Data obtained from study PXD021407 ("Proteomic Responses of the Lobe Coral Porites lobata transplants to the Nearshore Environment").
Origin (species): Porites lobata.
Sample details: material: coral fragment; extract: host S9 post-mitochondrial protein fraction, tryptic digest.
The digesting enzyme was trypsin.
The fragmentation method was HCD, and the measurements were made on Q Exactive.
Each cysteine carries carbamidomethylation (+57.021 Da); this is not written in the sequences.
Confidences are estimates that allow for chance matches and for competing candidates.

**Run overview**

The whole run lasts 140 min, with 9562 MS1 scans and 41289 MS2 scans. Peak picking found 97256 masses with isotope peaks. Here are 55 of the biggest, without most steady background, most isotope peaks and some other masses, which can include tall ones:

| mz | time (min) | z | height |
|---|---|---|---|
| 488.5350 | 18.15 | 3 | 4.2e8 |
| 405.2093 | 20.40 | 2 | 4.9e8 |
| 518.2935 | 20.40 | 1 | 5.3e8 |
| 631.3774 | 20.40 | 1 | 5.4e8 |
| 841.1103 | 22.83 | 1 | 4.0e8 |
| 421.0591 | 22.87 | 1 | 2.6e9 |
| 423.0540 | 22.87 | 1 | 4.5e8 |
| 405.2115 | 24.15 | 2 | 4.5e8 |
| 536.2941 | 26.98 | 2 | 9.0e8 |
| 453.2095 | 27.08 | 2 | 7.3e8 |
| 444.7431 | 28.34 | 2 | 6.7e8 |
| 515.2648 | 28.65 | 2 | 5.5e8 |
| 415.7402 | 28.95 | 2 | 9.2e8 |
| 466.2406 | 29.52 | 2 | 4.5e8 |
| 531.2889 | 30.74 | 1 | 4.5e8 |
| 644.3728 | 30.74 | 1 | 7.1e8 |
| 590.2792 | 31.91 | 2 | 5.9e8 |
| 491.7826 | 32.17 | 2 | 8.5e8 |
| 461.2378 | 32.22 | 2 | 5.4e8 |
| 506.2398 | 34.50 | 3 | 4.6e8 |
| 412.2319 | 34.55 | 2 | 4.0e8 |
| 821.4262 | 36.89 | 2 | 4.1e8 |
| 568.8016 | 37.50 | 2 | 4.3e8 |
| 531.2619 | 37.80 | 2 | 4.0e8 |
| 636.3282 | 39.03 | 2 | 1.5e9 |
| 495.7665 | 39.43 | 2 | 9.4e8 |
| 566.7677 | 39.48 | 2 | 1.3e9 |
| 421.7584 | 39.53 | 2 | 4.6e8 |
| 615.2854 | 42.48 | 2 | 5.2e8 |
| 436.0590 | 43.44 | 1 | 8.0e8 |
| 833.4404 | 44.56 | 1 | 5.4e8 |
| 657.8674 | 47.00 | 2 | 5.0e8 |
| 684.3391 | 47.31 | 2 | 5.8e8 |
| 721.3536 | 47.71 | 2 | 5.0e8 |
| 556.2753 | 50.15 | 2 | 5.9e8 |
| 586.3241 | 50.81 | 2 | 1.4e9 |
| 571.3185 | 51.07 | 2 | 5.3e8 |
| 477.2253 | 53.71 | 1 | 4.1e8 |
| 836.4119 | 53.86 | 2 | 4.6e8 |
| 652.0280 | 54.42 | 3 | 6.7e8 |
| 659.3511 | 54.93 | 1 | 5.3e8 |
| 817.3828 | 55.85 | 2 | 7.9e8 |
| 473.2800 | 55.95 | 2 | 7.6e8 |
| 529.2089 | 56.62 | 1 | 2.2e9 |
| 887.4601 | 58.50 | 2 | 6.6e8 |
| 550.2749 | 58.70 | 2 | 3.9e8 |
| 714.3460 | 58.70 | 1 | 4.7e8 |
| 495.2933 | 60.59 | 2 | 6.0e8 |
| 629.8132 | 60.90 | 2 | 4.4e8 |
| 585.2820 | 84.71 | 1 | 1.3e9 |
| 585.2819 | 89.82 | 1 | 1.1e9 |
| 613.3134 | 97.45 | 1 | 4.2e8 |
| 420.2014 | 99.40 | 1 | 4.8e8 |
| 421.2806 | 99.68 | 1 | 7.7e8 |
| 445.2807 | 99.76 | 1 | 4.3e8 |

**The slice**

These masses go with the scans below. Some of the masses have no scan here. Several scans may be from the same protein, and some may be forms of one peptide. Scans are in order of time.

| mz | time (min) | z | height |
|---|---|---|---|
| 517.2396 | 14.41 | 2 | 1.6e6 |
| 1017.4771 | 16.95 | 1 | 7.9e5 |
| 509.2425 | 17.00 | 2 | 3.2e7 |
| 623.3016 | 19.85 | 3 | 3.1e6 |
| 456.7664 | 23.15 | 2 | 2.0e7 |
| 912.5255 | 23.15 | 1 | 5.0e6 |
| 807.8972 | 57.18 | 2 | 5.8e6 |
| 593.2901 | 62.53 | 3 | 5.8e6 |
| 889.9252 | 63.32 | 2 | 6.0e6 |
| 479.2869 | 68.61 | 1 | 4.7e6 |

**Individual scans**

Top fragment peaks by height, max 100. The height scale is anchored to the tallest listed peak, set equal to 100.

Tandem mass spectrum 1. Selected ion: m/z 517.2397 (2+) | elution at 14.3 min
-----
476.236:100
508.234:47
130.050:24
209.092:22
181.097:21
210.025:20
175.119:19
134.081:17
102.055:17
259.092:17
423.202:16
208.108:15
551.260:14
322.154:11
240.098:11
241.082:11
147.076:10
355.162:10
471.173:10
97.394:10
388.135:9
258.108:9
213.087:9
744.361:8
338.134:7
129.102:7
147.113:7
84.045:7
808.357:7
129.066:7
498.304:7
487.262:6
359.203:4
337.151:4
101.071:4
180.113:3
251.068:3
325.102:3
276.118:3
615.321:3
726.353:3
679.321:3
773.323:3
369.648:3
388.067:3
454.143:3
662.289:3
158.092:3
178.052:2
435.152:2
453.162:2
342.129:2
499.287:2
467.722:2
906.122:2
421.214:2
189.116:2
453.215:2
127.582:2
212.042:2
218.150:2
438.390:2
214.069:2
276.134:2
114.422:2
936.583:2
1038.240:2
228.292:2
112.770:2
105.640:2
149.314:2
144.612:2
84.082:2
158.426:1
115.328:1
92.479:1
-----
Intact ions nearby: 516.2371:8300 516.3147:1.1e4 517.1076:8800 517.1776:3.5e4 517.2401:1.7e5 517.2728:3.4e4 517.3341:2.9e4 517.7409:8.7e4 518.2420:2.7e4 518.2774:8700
Matched peaks: 175.119 y1, 322.154 y2, 423.202 y3, 551.260 y4, 276.134 y4++, 679.321 y5, 808.357 y6, 453.215 y7++, 355.162 b3, 158.092 y1-NH3, 359.203 y3-CH4SO, 487.262 y4-CH4SO, 615.321 y5-CH4SO, 662.289 y5-NH3, 744.361 y6-CH4SO, 421.214 y7-CH4SO++, 208.108 b2-H2O, 209.092 b2-NH3, 337.151 b3-H2O, 338.134 b3-NH3, 101.071 a1, 508.234 precursor-H2O++, 84.045 imm(E-H2O), 102.055 imm(E)
Proposed sequence: QPEQQTM(ox)R (confidence 0.99)
Protein: Enoyl reductase (ER) domain-containing protein (PLOB_00011468, A0ABN8QZ56)

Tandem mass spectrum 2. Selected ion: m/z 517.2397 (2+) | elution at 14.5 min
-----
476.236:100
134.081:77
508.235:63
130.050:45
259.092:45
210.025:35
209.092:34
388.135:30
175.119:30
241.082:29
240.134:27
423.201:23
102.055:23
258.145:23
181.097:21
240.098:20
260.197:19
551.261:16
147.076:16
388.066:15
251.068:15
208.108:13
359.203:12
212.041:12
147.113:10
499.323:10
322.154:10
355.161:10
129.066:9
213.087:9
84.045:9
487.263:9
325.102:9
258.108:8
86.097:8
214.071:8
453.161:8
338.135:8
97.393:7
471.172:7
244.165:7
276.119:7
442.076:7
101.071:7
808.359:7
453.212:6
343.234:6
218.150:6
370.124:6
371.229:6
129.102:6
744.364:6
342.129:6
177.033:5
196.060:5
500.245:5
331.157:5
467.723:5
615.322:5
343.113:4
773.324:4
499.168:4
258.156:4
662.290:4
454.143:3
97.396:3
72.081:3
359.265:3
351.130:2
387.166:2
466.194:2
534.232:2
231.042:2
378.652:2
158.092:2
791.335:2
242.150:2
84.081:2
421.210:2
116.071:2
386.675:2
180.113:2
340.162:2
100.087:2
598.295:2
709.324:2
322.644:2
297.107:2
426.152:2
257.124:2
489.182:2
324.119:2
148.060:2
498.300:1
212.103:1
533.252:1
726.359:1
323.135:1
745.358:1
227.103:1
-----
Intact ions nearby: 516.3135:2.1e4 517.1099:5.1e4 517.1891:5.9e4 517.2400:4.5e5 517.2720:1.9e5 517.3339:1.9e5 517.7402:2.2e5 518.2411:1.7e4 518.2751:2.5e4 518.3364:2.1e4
Same precursor as scan 1 and at about the same time. Recurring here: scan 1's b3, y1, y2, y3, y4, y6 and y7++.
Matched peaks: 175.119 y1, 322.154 y2, 423.201 y3, 551.261 y4, 340.162 y5++, 808.359 y6, 453.212 y7++, 355.161 b3, 158.092 y1-NH3, 258.156 y2-CH4SO, 359.203 y3-CH4SO, 487.263 y4-CH4SO, 533.252 y4-H2O, 534.232 y4-NH3, 615.322 y5-CH4SO, 662.290 y5-NH3, 331.157 y5-H2O++, 744.364 y6-CH4SO, 791.335 y6-NH3, 421.210 y7-CH4SO++, 208.108 b2-H2O, 209.092 b2-NH3, 338.135 b3-NH3, 466.194 b4-NH3, 101.071 a1, 508.235 precursor-H2O++, 84.045 imm(E-H2O), 102.055 imm(E)
Proposed sequence: QPEQQTM(ox)R (confidence 0.99)
Protein: Enoyl reductase (ER) domain-containing protein (PLOB_00011468, A0ABN8QZ56)

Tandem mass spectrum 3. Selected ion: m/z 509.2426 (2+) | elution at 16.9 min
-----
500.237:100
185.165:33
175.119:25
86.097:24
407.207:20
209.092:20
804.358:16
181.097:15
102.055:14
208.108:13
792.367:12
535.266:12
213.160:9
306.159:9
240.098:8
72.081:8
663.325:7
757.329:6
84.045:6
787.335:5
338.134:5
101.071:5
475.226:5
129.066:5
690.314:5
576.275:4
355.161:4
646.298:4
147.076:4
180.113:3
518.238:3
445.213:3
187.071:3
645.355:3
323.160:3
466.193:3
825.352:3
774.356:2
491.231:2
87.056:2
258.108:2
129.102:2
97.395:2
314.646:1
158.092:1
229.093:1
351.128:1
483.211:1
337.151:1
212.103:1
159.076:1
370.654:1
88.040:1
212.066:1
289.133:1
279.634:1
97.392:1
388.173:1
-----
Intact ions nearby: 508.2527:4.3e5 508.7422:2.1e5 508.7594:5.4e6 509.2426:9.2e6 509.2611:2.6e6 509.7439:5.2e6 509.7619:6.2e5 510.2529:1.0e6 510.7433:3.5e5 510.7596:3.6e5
Against scan 1, the neutral mass is about 15.99 Da lighter. Shared peaks include that scan's b3 and y1. Moved by the same mass: that scan's y2 to 306.159, y3 to 407.207, y4 to 535.266, y5 to 663.325, y6 to 792.367.
Matched peaks: 175.119 y1, 306.159 y2, 407.207 y3, 535.266 y4, 663.325 y5, 792.367 y6, 445.213 y7++, 355.161 b3, 158.092 y1-NH3, 289.133 y2-NH3, 518.238 y4-NH3, 646.298 y5-NH3, 323.160 y5-H2O++, 774.356 y6-H2O, 388.173 y6-NH3++, 208.108 b2-H2O, 209.092 b2-NH3, 337.151 b3-H2O, 338.134 b3-NH3, 466.193 b4-NH3, 825.352 b7-H2O, 101.071 a1, 500.237 precursor-H2O++, 240.098 internal-EQ-H2O, 258.108 internal-EQ, 84.045 imm(E-H2O), 102.055 imm(E)
Proposed sequence: QPEQQTMR (confidence 0.99)
Protein: Enoyl reductase (ER) domain-containing protein (PLOB_00011468, A0ABN8QZ56)

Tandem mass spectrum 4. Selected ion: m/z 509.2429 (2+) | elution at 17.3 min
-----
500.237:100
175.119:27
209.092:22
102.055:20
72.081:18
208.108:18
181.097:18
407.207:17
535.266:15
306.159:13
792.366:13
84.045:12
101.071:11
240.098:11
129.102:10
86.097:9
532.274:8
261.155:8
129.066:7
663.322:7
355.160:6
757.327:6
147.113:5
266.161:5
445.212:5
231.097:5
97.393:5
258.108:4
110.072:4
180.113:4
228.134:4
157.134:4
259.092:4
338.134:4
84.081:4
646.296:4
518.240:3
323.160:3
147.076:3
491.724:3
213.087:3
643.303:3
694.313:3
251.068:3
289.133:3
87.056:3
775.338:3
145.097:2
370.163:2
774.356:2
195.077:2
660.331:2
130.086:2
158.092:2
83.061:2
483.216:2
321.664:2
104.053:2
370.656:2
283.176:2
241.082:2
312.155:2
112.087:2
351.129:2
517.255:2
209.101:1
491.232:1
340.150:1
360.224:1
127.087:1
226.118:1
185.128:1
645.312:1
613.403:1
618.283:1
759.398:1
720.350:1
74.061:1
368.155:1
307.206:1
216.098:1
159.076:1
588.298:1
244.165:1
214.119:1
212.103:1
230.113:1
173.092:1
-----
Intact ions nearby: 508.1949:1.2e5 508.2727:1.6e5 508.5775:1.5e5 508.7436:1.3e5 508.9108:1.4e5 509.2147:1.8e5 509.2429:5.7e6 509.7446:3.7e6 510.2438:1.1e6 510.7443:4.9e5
The same precursor as scan 3 and at about the same time. Shared peaks include scan 3's b3, y1, y2, y3, y4, y5, y6 and y7++.
Matched peaks: 175.119 y1, 306.159 y2, 407.207 y3, 535.266 y4, 663.322 y5, 792.366 y6, 445.212 y7++, 226.118 b2, 355.160 b3, 483.216 b4, 158.092 y1-NH3, 289.133 y2-NH3, 517.255 y4-H2O, 518.240 y4-NH3, 645.312 y5-H2O, 646.296 y5-NH3, 323.160 y5-H2O++, 774.356 y6-H2O, 775.338 y6-NH3, 208.108 b2-H2O, 209.092 b2-NH3, 338.134 b3-NH3, 694.313 b6-H2O, 101.071 a1, 500.237 precursor-H2O++, 212.103 internal-QT-H2O, 230.113 internal-QT, 240.098 internal-EQ-H2O, 258.108 internal-EQ, 74.061 imm(T), 84.045 imm(E-H2O), 102.055 imm(E), 104.053 imm(M), 112.087 imm(R-NH3)
Proposed sequence: QPEQQTMR (confidence 0.99)
Protein: Enoyl reductase (ER) domain-containing protein (PLOB_00011468, A0ABN8QZ56)
Probable second peptide in the scan: EEVQGDVNK [z=2] - 147.113 y1, 259.092 b2, 261.155 y2, 360.224 y3, 532.274 y5, 660.331 y6, 759.398 y7

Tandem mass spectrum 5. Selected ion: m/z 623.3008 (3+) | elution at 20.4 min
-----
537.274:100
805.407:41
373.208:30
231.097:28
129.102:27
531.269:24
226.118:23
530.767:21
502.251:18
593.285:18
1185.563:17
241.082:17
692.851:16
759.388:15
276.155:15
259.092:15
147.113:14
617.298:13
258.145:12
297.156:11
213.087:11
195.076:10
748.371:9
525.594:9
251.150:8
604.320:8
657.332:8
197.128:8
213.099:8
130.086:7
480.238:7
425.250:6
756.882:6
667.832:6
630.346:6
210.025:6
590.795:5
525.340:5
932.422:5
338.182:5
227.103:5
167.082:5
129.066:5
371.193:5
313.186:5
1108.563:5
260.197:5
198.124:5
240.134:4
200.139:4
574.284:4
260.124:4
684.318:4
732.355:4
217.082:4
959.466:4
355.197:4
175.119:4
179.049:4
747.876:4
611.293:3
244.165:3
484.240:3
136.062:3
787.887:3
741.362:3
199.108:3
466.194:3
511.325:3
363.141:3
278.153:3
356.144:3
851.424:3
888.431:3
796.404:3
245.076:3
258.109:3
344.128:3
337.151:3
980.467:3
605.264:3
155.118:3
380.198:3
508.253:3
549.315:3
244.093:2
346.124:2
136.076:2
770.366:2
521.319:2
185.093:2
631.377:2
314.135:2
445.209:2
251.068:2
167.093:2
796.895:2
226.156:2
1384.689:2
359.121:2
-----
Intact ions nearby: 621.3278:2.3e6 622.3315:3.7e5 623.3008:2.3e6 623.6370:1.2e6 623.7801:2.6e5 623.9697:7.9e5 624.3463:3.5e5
Matched peaks: 147.113 y1, 276.155 y2, 502.251 y4, 630.346 y5, 759.388 y6, 380.198 y6++, 888.431 y7, 959.466 y8, 480.238 y8++, 1185.563 y10, 593.285 y10++, 657.332 y11++, 1384.689 y12, 692.851 y12++, 756.882 y13++, 805.407 y14++, 537.274 y14+++, 259.092 b2, 356.144 b3, 980.467 b9, 732.355 b13++, 129.102 y1-H2O, 130.086 y1-NH3, 258.145 y2-H2O, 484.240 y4-H2O, 371.193 y6-H2O++, 747.876 y13-H2O++, 748.371 y13-NH3++, 796.404 y14-H2O++, 796.895 y14-NH3++, 241.082 b2-H2O, 466.194 b4-H2O, 231.097 a2, 617.298 precursor-H2O+++, 297.156 internal-PQA, 355.197 internal-KPE, 425.250 internal-PQAK, 684.318 internal-PEAEEK
Proposed sequence: EEPQAKPEAEEKPEEK (confidence 0.99)
Protein: Enoyl reductase (ER) domain-containing protein (PLOB_00011468, A0ABN8QZ56)

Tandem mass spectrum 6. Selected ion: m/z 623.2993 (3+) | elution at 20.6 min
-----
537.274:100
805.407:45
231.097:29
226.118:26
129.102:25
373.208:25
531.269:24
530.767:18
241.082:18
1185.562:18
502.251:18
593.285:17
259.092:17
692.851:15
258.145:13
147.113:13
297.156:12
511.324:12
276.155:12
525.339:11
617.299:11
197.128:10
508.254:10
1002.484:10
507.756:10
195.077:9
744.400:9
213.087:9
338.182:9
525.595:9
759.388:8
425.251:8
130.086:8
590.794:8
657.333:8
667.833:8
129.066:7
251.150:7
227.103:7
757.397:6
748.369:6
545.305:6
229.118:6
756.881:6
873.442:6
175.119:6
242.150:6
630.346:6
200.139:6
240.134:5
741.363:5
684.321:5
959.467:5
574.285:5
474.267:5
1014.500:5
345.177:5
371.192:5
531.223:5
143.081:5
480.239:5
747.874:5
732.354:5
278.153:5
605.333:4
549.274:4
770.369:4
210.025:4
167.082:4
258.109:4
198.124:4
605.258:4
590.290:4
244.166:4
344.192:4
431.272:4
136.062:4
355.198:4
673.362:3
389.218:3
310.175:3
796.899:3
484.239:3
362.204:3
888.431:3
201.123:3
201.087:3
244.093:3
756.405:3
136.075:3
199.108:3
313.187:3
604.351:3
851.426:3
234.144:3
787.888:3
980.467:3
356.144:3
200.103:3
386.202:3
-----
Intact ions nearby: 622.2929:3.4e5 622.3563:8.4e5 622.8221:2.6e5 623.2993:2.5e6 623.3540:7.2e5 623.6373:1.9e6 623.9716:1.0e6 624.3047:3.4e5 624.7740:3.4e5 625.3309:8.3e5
Same precursor as scan 5 and at about the same time. The peaks in common include scan 5's y8++, y10, y10++, y11++, y12++, y13++, y14++ and y14+++.
Matched peaks: 147.113 y1, 276.155 y2, 502.251 y4, 630.346 y5, 759.388 y6, 888.431 y7, 959.467 y8, 480.239 y8++, 1185.562 y10, 593.285 y10++, 657.333 y11++, 692.851 y12++, 756.881 y13++, 805.407 y14++, 537.274 y14+++, 259.092 b2, 356.144 b3, 980.467 b9, 732.354 b13++, 129.102 y1-H2O, 130.086 y1-NH3, 258.145 y2-H2O, 484.239 y4-H2O, 371.192 y6-H2O++, 747.874 y13-H2O++, 748.369 y13-NH3++, 796.899 y14-NH3++, 241.082 b2-H2O, 231.097 a2, 617.299 precursor-H2O+++, 297.156 internal-PQA, 355.198 internal-KPE, 425.251 internal-PQAK, 684.321 internal-PEAEEK
Proposed sequence: EEPQAKPEAEEKPEEK (confidence 0.90)
Protein: Enoyl reductase (ER) domain-containing protein (PLOB_00011468, A0ABN8QZ56)

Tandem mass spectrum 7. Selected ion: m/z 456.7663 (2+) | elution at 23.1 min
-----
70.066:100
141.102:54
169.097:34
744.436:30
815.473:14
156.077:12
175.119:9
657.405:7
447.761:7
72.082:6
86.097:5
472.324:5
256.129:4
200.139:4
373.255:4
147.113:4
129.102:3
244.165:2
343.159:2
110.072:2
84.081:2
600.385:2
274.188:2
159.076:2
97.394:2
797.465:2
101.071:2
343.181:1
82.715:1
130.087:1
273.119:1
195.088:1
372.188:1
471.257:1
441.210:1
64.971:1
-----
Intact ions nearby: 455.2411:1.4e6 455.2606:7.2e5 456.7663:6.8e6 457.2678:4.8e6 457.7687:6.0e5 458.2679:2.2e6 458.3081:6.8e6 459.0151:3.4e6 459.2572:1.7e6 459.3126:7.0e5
Matched peaks: 175.119 y1, 274.188 y2, 373.255 y3, 472.324 y4, 600.385 y5, 657.405 y6, 744.436 y7, 815.473 y8, 169.097 b2, 256.129 b3, 441.210 b5, 797.465 y8-H2O, 141.102 a2, 447.761 precursor-H2O++, 159.076 internal-AS, 273.119 internal-SGQ, 372.188 internal-SGQV, 70.066 imm(P), 72.082 imm(V), 101.071 imm(Q)
Proposed sequence: PASGQVVVR (confidence 0.99)
Protein: Enoyl reductase (ER) domain-containing protein (PLOB_00011468, A0ABN8QZ56)

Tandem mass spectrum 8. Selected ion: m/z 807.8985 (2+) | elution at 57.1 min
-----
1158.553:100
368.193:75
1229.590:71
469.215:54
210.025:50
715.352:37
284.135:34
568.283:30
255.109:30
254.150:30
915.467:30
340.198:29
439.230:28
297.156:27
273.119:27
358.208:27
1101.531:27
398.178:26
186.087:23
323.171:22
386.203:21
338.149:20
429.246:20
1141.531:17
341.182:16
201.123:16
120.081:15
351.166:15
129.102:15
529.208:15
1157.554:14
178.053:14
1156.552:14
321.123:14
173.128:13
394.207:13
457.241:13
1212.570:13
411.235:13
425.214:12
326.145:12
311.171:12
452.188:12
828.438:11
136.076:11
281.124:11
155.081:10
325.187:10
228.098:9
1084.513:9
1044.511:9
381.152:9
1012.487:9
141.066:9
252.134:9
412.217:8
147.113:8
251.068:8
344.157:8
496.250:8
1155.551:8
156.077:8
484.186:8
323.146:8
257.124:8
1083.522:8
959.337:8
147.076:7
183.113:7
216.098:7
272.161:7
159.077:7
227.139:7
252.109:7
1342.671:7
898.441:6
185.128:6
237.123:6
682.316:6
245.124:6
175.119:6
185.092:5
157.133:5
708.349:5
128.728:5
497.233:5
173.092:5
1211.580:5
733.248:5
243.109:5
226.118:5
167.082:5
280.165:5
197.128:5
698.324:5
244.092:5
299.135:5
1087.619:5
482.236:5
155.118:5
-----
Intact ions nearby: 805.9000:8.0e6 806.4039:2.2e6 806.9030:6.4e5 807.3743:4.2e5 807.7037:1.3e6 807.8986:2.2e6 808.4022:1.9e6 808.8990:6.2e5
Matched peaks: 147.076 y1, 284.135 y2, 398.178 y3, 469.215 y4, 568.283 y5, 715.352 y6, 828.438 y7, 915.467 y8, 1044.511 y9, 1101.531 y10, 1158.553 y11, 1229.590 y12, 1342.671 y13, 186.087 b3, 273.119 b4, 386.203 b5, 457.241 b6, 381.152 y3-NH3, 452.188 y4-NH3, 698.324 y6-NH3, 898.441 y8-NH3, 1083.522 y10-H2O, 1084.513 y10-NH3, 1141.531 y11-NH3, 1211.580 y12-H2O, 1212.570 y12-NH3, 255.109 b4-H2O, 368.193 b5-H2O, 439.230 b6-H2O, 496.250 b7-H2O, 682.316 b9-H2O, 245.124 a4, 358.208 a5, 429.246 a6, 141.066 internal-AS-H2O, 157.133 internal-LA-CO, 159.077 internal-AS, 173.128 internal-SL-CO, 183.113 internal-SL-H2O, 185.128 internal-LA, 201.123 internal-SL, 216.098 internal-GAS, 244.092 internal-GGE, 252.109 internal-NH, 254.150 internal-ASL-H2O, 272.161 internal-ASL, 323.146 internal-ANH, 120.081 imm(F)
Proposed sequence: GGASLAGGESLFVANHQ (confidence 0.99)
Protein: Fructose-bisphosphate aldolase (PLOB_00017641, A0ABN8NH48)

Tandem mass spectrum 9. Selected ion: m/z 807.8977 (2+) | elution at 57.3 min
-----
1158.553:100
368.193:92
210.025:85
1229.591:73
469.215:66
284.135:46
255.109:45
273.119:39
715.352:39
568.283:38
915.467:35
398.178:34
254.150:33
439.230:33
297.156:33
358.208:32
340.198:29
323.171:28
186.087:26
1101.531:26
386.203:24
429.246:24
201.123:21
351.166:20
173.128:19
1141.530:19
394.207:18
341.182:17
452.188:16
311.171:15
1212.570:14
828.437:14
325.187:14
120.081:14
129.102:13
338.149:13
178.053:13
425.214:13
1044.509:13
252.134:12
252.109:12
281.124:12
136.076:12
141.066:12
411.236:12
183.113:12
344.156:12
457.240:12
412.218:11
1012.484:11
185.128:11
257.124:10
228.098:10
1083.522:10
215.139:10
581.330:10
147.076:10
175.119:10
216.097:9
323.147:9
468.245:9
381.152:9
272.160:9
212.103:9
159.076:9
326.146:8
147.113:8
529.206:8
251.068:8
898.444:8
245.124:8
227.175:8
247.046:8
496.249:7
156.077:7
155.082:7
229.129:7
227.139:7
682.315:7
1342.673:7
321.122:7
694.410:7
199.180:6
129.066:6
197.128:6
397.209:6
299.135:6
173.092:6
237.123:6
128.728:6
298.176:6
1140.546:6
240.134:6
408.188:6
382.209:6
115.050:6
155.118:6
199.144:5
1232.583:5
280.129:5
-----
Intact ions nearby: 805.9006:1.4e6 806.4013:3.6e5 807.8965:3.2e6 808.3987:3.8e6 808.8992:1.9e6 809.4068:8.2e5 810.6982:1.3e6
The same precursor as scan 8 and at about the same time. Shared peaks include that scan's y6, y7, y8, y9, y10, y11, y12 and y13.
Matched peaks: 147.076 y1, 284.135 y2, 398.178 y3, 469.215 y4, 568.283 y5, 715.352 y6, 828.437 y7, 915.467 y8, 1044.509 y9, 1101.531 y10, 1158.553 y11, 1229.591 y12, 1342.673 y13, 115.050 b2, 186.087 b3, 273.119 b4, 386.203 b5, 457.240 b6, 129.066 y1-H2O, 381.152 y3-NH3, 452.188 y4-NH3, 898.444 y8-NH3, 1083.522 y10-H2O, 1140.546 y11-H2O, 1141.530 y11-NH3, 1212.570 y12-NH3, 255.109 b4-H2O, 368.193 b5-H2O, 439.230 b6-H2O, 496.249 b7-H2O, 682.315 b9-H2O, 245.124 a4, 358.208 a5, 429.246 a6, 141.066 internal-AS-H2O, 159.076 internal-AS, 173.128 internal-SL-CO, 183.113 internal-SL-H2O, 185.128 internal-LA, 201.123 internal-SL, 216.097 internal-GAS, 252.109 internal-NH, 254.150 internal-ASL-H2O, 272.160 internal-ASL, 323.147 internal-ANH, 120.081 imm(F)
Proposed sequence: GGASLAGGESLFVANHQ (confidence 0.99)
Protein: Fructose-bisphosphate aldolase (PLOB_00017641, A0ABN8NH48)

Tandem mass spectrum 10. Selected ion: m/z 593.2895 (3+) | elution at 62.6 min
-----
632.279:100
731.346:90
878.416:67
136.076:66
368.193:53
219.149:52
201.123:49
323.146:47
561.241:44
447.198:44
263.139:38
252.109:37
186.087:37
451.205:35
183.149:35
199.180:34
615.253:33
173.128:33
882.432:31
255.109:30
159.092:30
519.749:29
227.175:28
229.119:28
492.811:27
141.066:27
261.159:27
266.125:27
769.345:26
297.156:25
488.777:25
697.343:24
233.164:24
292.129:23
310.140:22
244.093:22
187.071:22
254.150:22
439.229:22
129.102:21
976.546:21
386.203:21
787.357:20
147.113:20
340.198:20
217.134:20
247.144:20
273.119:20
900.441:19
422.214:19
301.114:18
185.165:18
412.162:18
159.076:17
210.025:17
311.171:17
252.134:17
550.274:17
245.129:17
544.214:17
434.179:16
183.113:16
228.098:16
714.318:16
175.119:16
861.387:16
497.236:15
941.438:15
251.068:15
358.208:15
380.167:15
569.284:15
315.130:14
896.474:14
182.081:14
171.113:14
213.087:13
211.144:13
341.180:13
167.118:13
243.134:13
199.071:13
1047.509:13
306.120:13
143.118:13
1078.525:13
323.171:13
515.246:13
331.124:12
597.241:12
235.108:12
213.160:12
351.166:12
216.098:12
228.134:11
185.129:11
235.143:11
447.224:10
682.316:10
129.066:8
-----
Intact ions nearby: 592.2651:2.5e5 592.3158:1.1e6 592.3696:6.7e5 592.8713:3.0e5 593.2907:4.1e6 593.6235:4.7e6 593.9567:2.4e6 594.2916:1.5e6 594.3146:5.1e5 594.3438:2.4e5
Compared with scan 8, the neutral mass is about 163.06 Da heavier. Recurring here: that scan's b3, b4 and b5. Moved by the same mass: that scan's y1 to 310.140 (y2 here), y2 to 447.198 (y3 here), y3 to 561.241 (y4 here), y4 to 632.279 (y5 here), y5 to 731.346 (y6 here).
Matched peaks: 182.081 y1, 310.140 y2, 447.198 y3, 561.241 y4, 632.279 y5, 731.346 y6, 878.416 y7, 1078.525 y9, 186.087 b3, 273.119 b4, 386.203 b5, 787.357 b10, 900.441 b11, 1047.509 b12, 292.129 y2-H2O, 544.214 y4-NH3, 615.253 y5-NH3, 714.318 y6-NH3, 861.387 y7-NH3, 255.109 b4-H2O, 368.193 b5-H2O, 439.229 b6-H2O, 682.316 b9-H2O, 769.345 b10-H2O, 882.432 b11-H2O, 358.208 a5, 216.098 internal-GAS, 244.093 internal-GGE, 315.130 internal-AGGE, 323.146 internal-ANH, 331.124 internal-GGES, 380.167 internal-NHQ, 422.214 internal-VANH, 451.205 internal-ANHQ, 136.076 imm(Y)
Proposed sequence: GGASLAGGESLFVANHQY (confidence 0.99)
Protein: Fructose-bisphosphate aldolase (PLOB_00017641, A0ABN8NH48)

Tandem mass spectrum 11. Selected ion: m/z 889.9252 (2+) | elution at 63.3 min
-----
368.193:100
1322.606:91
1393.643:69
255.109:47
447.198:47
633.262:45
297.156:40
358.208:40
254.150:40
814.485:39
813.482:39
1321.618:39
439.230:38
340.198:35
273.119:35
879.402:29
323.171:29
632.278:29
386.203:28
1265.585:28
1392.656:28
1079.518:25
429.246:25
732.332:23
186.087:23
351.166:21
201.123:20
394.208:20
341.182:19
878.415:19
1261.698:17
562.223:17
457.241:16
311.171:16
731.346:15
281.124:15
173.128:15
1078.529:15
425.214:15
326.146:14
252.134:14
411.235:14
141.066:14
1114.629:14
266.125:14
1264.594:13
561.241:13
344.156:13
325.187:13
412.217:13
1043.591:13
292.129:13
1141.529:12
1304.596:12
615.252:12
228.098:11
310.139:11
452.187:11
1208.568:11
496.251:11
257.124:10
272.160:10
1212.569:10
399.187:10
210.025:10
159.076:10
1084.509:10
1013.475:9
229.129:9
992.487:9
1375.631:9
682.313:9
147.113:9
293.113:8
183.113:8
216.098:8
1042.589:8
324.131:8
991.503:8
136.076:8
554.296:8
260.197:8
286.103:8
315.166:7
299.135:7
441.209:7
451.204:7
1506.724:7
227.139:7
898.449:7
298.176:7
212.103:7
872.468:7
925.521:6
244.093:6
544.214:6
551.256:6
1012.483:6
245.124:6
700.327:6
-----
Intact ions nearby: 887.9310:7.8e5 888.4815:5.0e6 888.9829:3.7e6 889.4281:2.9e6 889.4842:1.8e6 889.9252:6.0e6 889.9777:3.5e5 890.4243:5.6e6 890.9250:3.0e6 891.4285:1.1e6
Against scan 10, the neutral mass is about 0.99 Da heavier. The peaks in common include that scan's b3, b4, b5, y2 and y3. Moved by the same mass: scan 10's y4 to 562.223, y5 to 633.262, y6 to 732.332, y7 to 879.402, y9 to 1079.518.
Matched peaks: 310.139 y2, 447.198 y3, 562.223 y4, 633.262 y5, 732.332 y6, 879.402 y7, 992.487 y8, 1079.518 y9, 1208.568 y10, 1265.585 y11, 1322.606 y12, 1393.643 y13, 1506.724 y14, 186.087 b3, 273.119 b4, 386.203 b5, 457.241 b6, 700.327 b9, 292.129 y2-H2O, 293.113 y2-NH3, 544.214 y4-H2O, 1304.596 y12-H2O, 1375.631 y13-H2O, 255.109 b4-H2O, 368.193 b5-H2O, 439.230 b6-H2O, 496.251 b7-H2O, 682.313 b9-H2O, 245.124 a4, 358.208 a5, 429.246 a6, 141.066 internal-AS-H2O, 159.076 internal-AS, 173.128 internal-SL-CO, 183.113 internal-SL-H2O, 201.123 internal-SL, 216.098 internal-GAS, 244.093 internal-GGE, 254.150 internal-ASL-H2O, 266.125 internal-HQ, 272.160 internal-ASL, 324.131 internal-AN(deam)H, 452.187 internal-AN(deam)HQ, 136.076 imm(Y)
Proposed sequence: GGASLAGGESLFVAN(deam)HQY (confidence 0.95)
Protein: Fructose-bisphosphate aldolase (PLOB_00017641, A0ABN8NH48)

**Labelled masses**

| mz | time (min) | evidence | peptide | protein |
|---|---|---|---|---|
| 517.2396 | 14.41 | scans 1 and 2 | QPEQQTM(ox)R | Enoyl reductase (ER) domain-containing protein (A0ABN8QZ56) |
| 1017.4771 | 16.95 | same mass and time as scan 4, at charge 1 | QPEQQTMR | Enoyl reductase (ER) domain-containing protein (A0ABN8QZ56) |
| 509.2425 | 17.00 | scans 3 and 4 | QPEQQTMR | Enoyl reductase (ER) domain-containing protein (A0ABN8QZ56) |
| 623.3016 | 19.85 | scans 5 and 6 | EEPQAKPEAEEKPEEK | Enoyl reductase (ER) domain-containing protein (A0ABN8QZ56) |
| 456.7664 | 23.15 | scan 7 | PASGQVVVR | Enoyl reductase (ER) domain-containing protein (A0ABN8QZ56) |
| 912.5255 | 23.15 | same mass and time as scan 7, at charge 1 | PASGQVVVR | Enoyl reductase (ER) domain-containing protein (A0ABN8QZ56) |
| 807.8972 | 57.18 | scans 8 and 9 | GGASLAGGESLFVANHQ | Fructose-bisphosphate aldolase (A0ABN8NH48) |
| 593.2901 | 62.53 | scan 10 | GGASLAGGESLFVANHQY | Fructose-bisphosphate aldolase (A0ABN8NH48) |
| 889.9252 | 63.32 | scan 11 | GGASLAGGESLFVAN(deam)HQY | Fructose-bisphosphate aldolase (A0ABN8NH48) |
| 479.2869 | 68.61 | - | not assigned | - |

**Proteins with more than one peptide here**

- Scans 1, 2, 3, 4, 5, 6 and 7: 3 peptides of Enoyl reductase (ER) domain-containing protein (PLOB_00011468, A0ABN8QZ56). These scans cover residues 8-23, 33-40 and 63-71 of its 477 residues.
- Scans 8, 9, 10 and 11: 2 peptides of Fructose-bisphosphate aldolase (PLOB_00017641, A0ABN8NH48). These scans cover residues 342-359 of its 359 residues.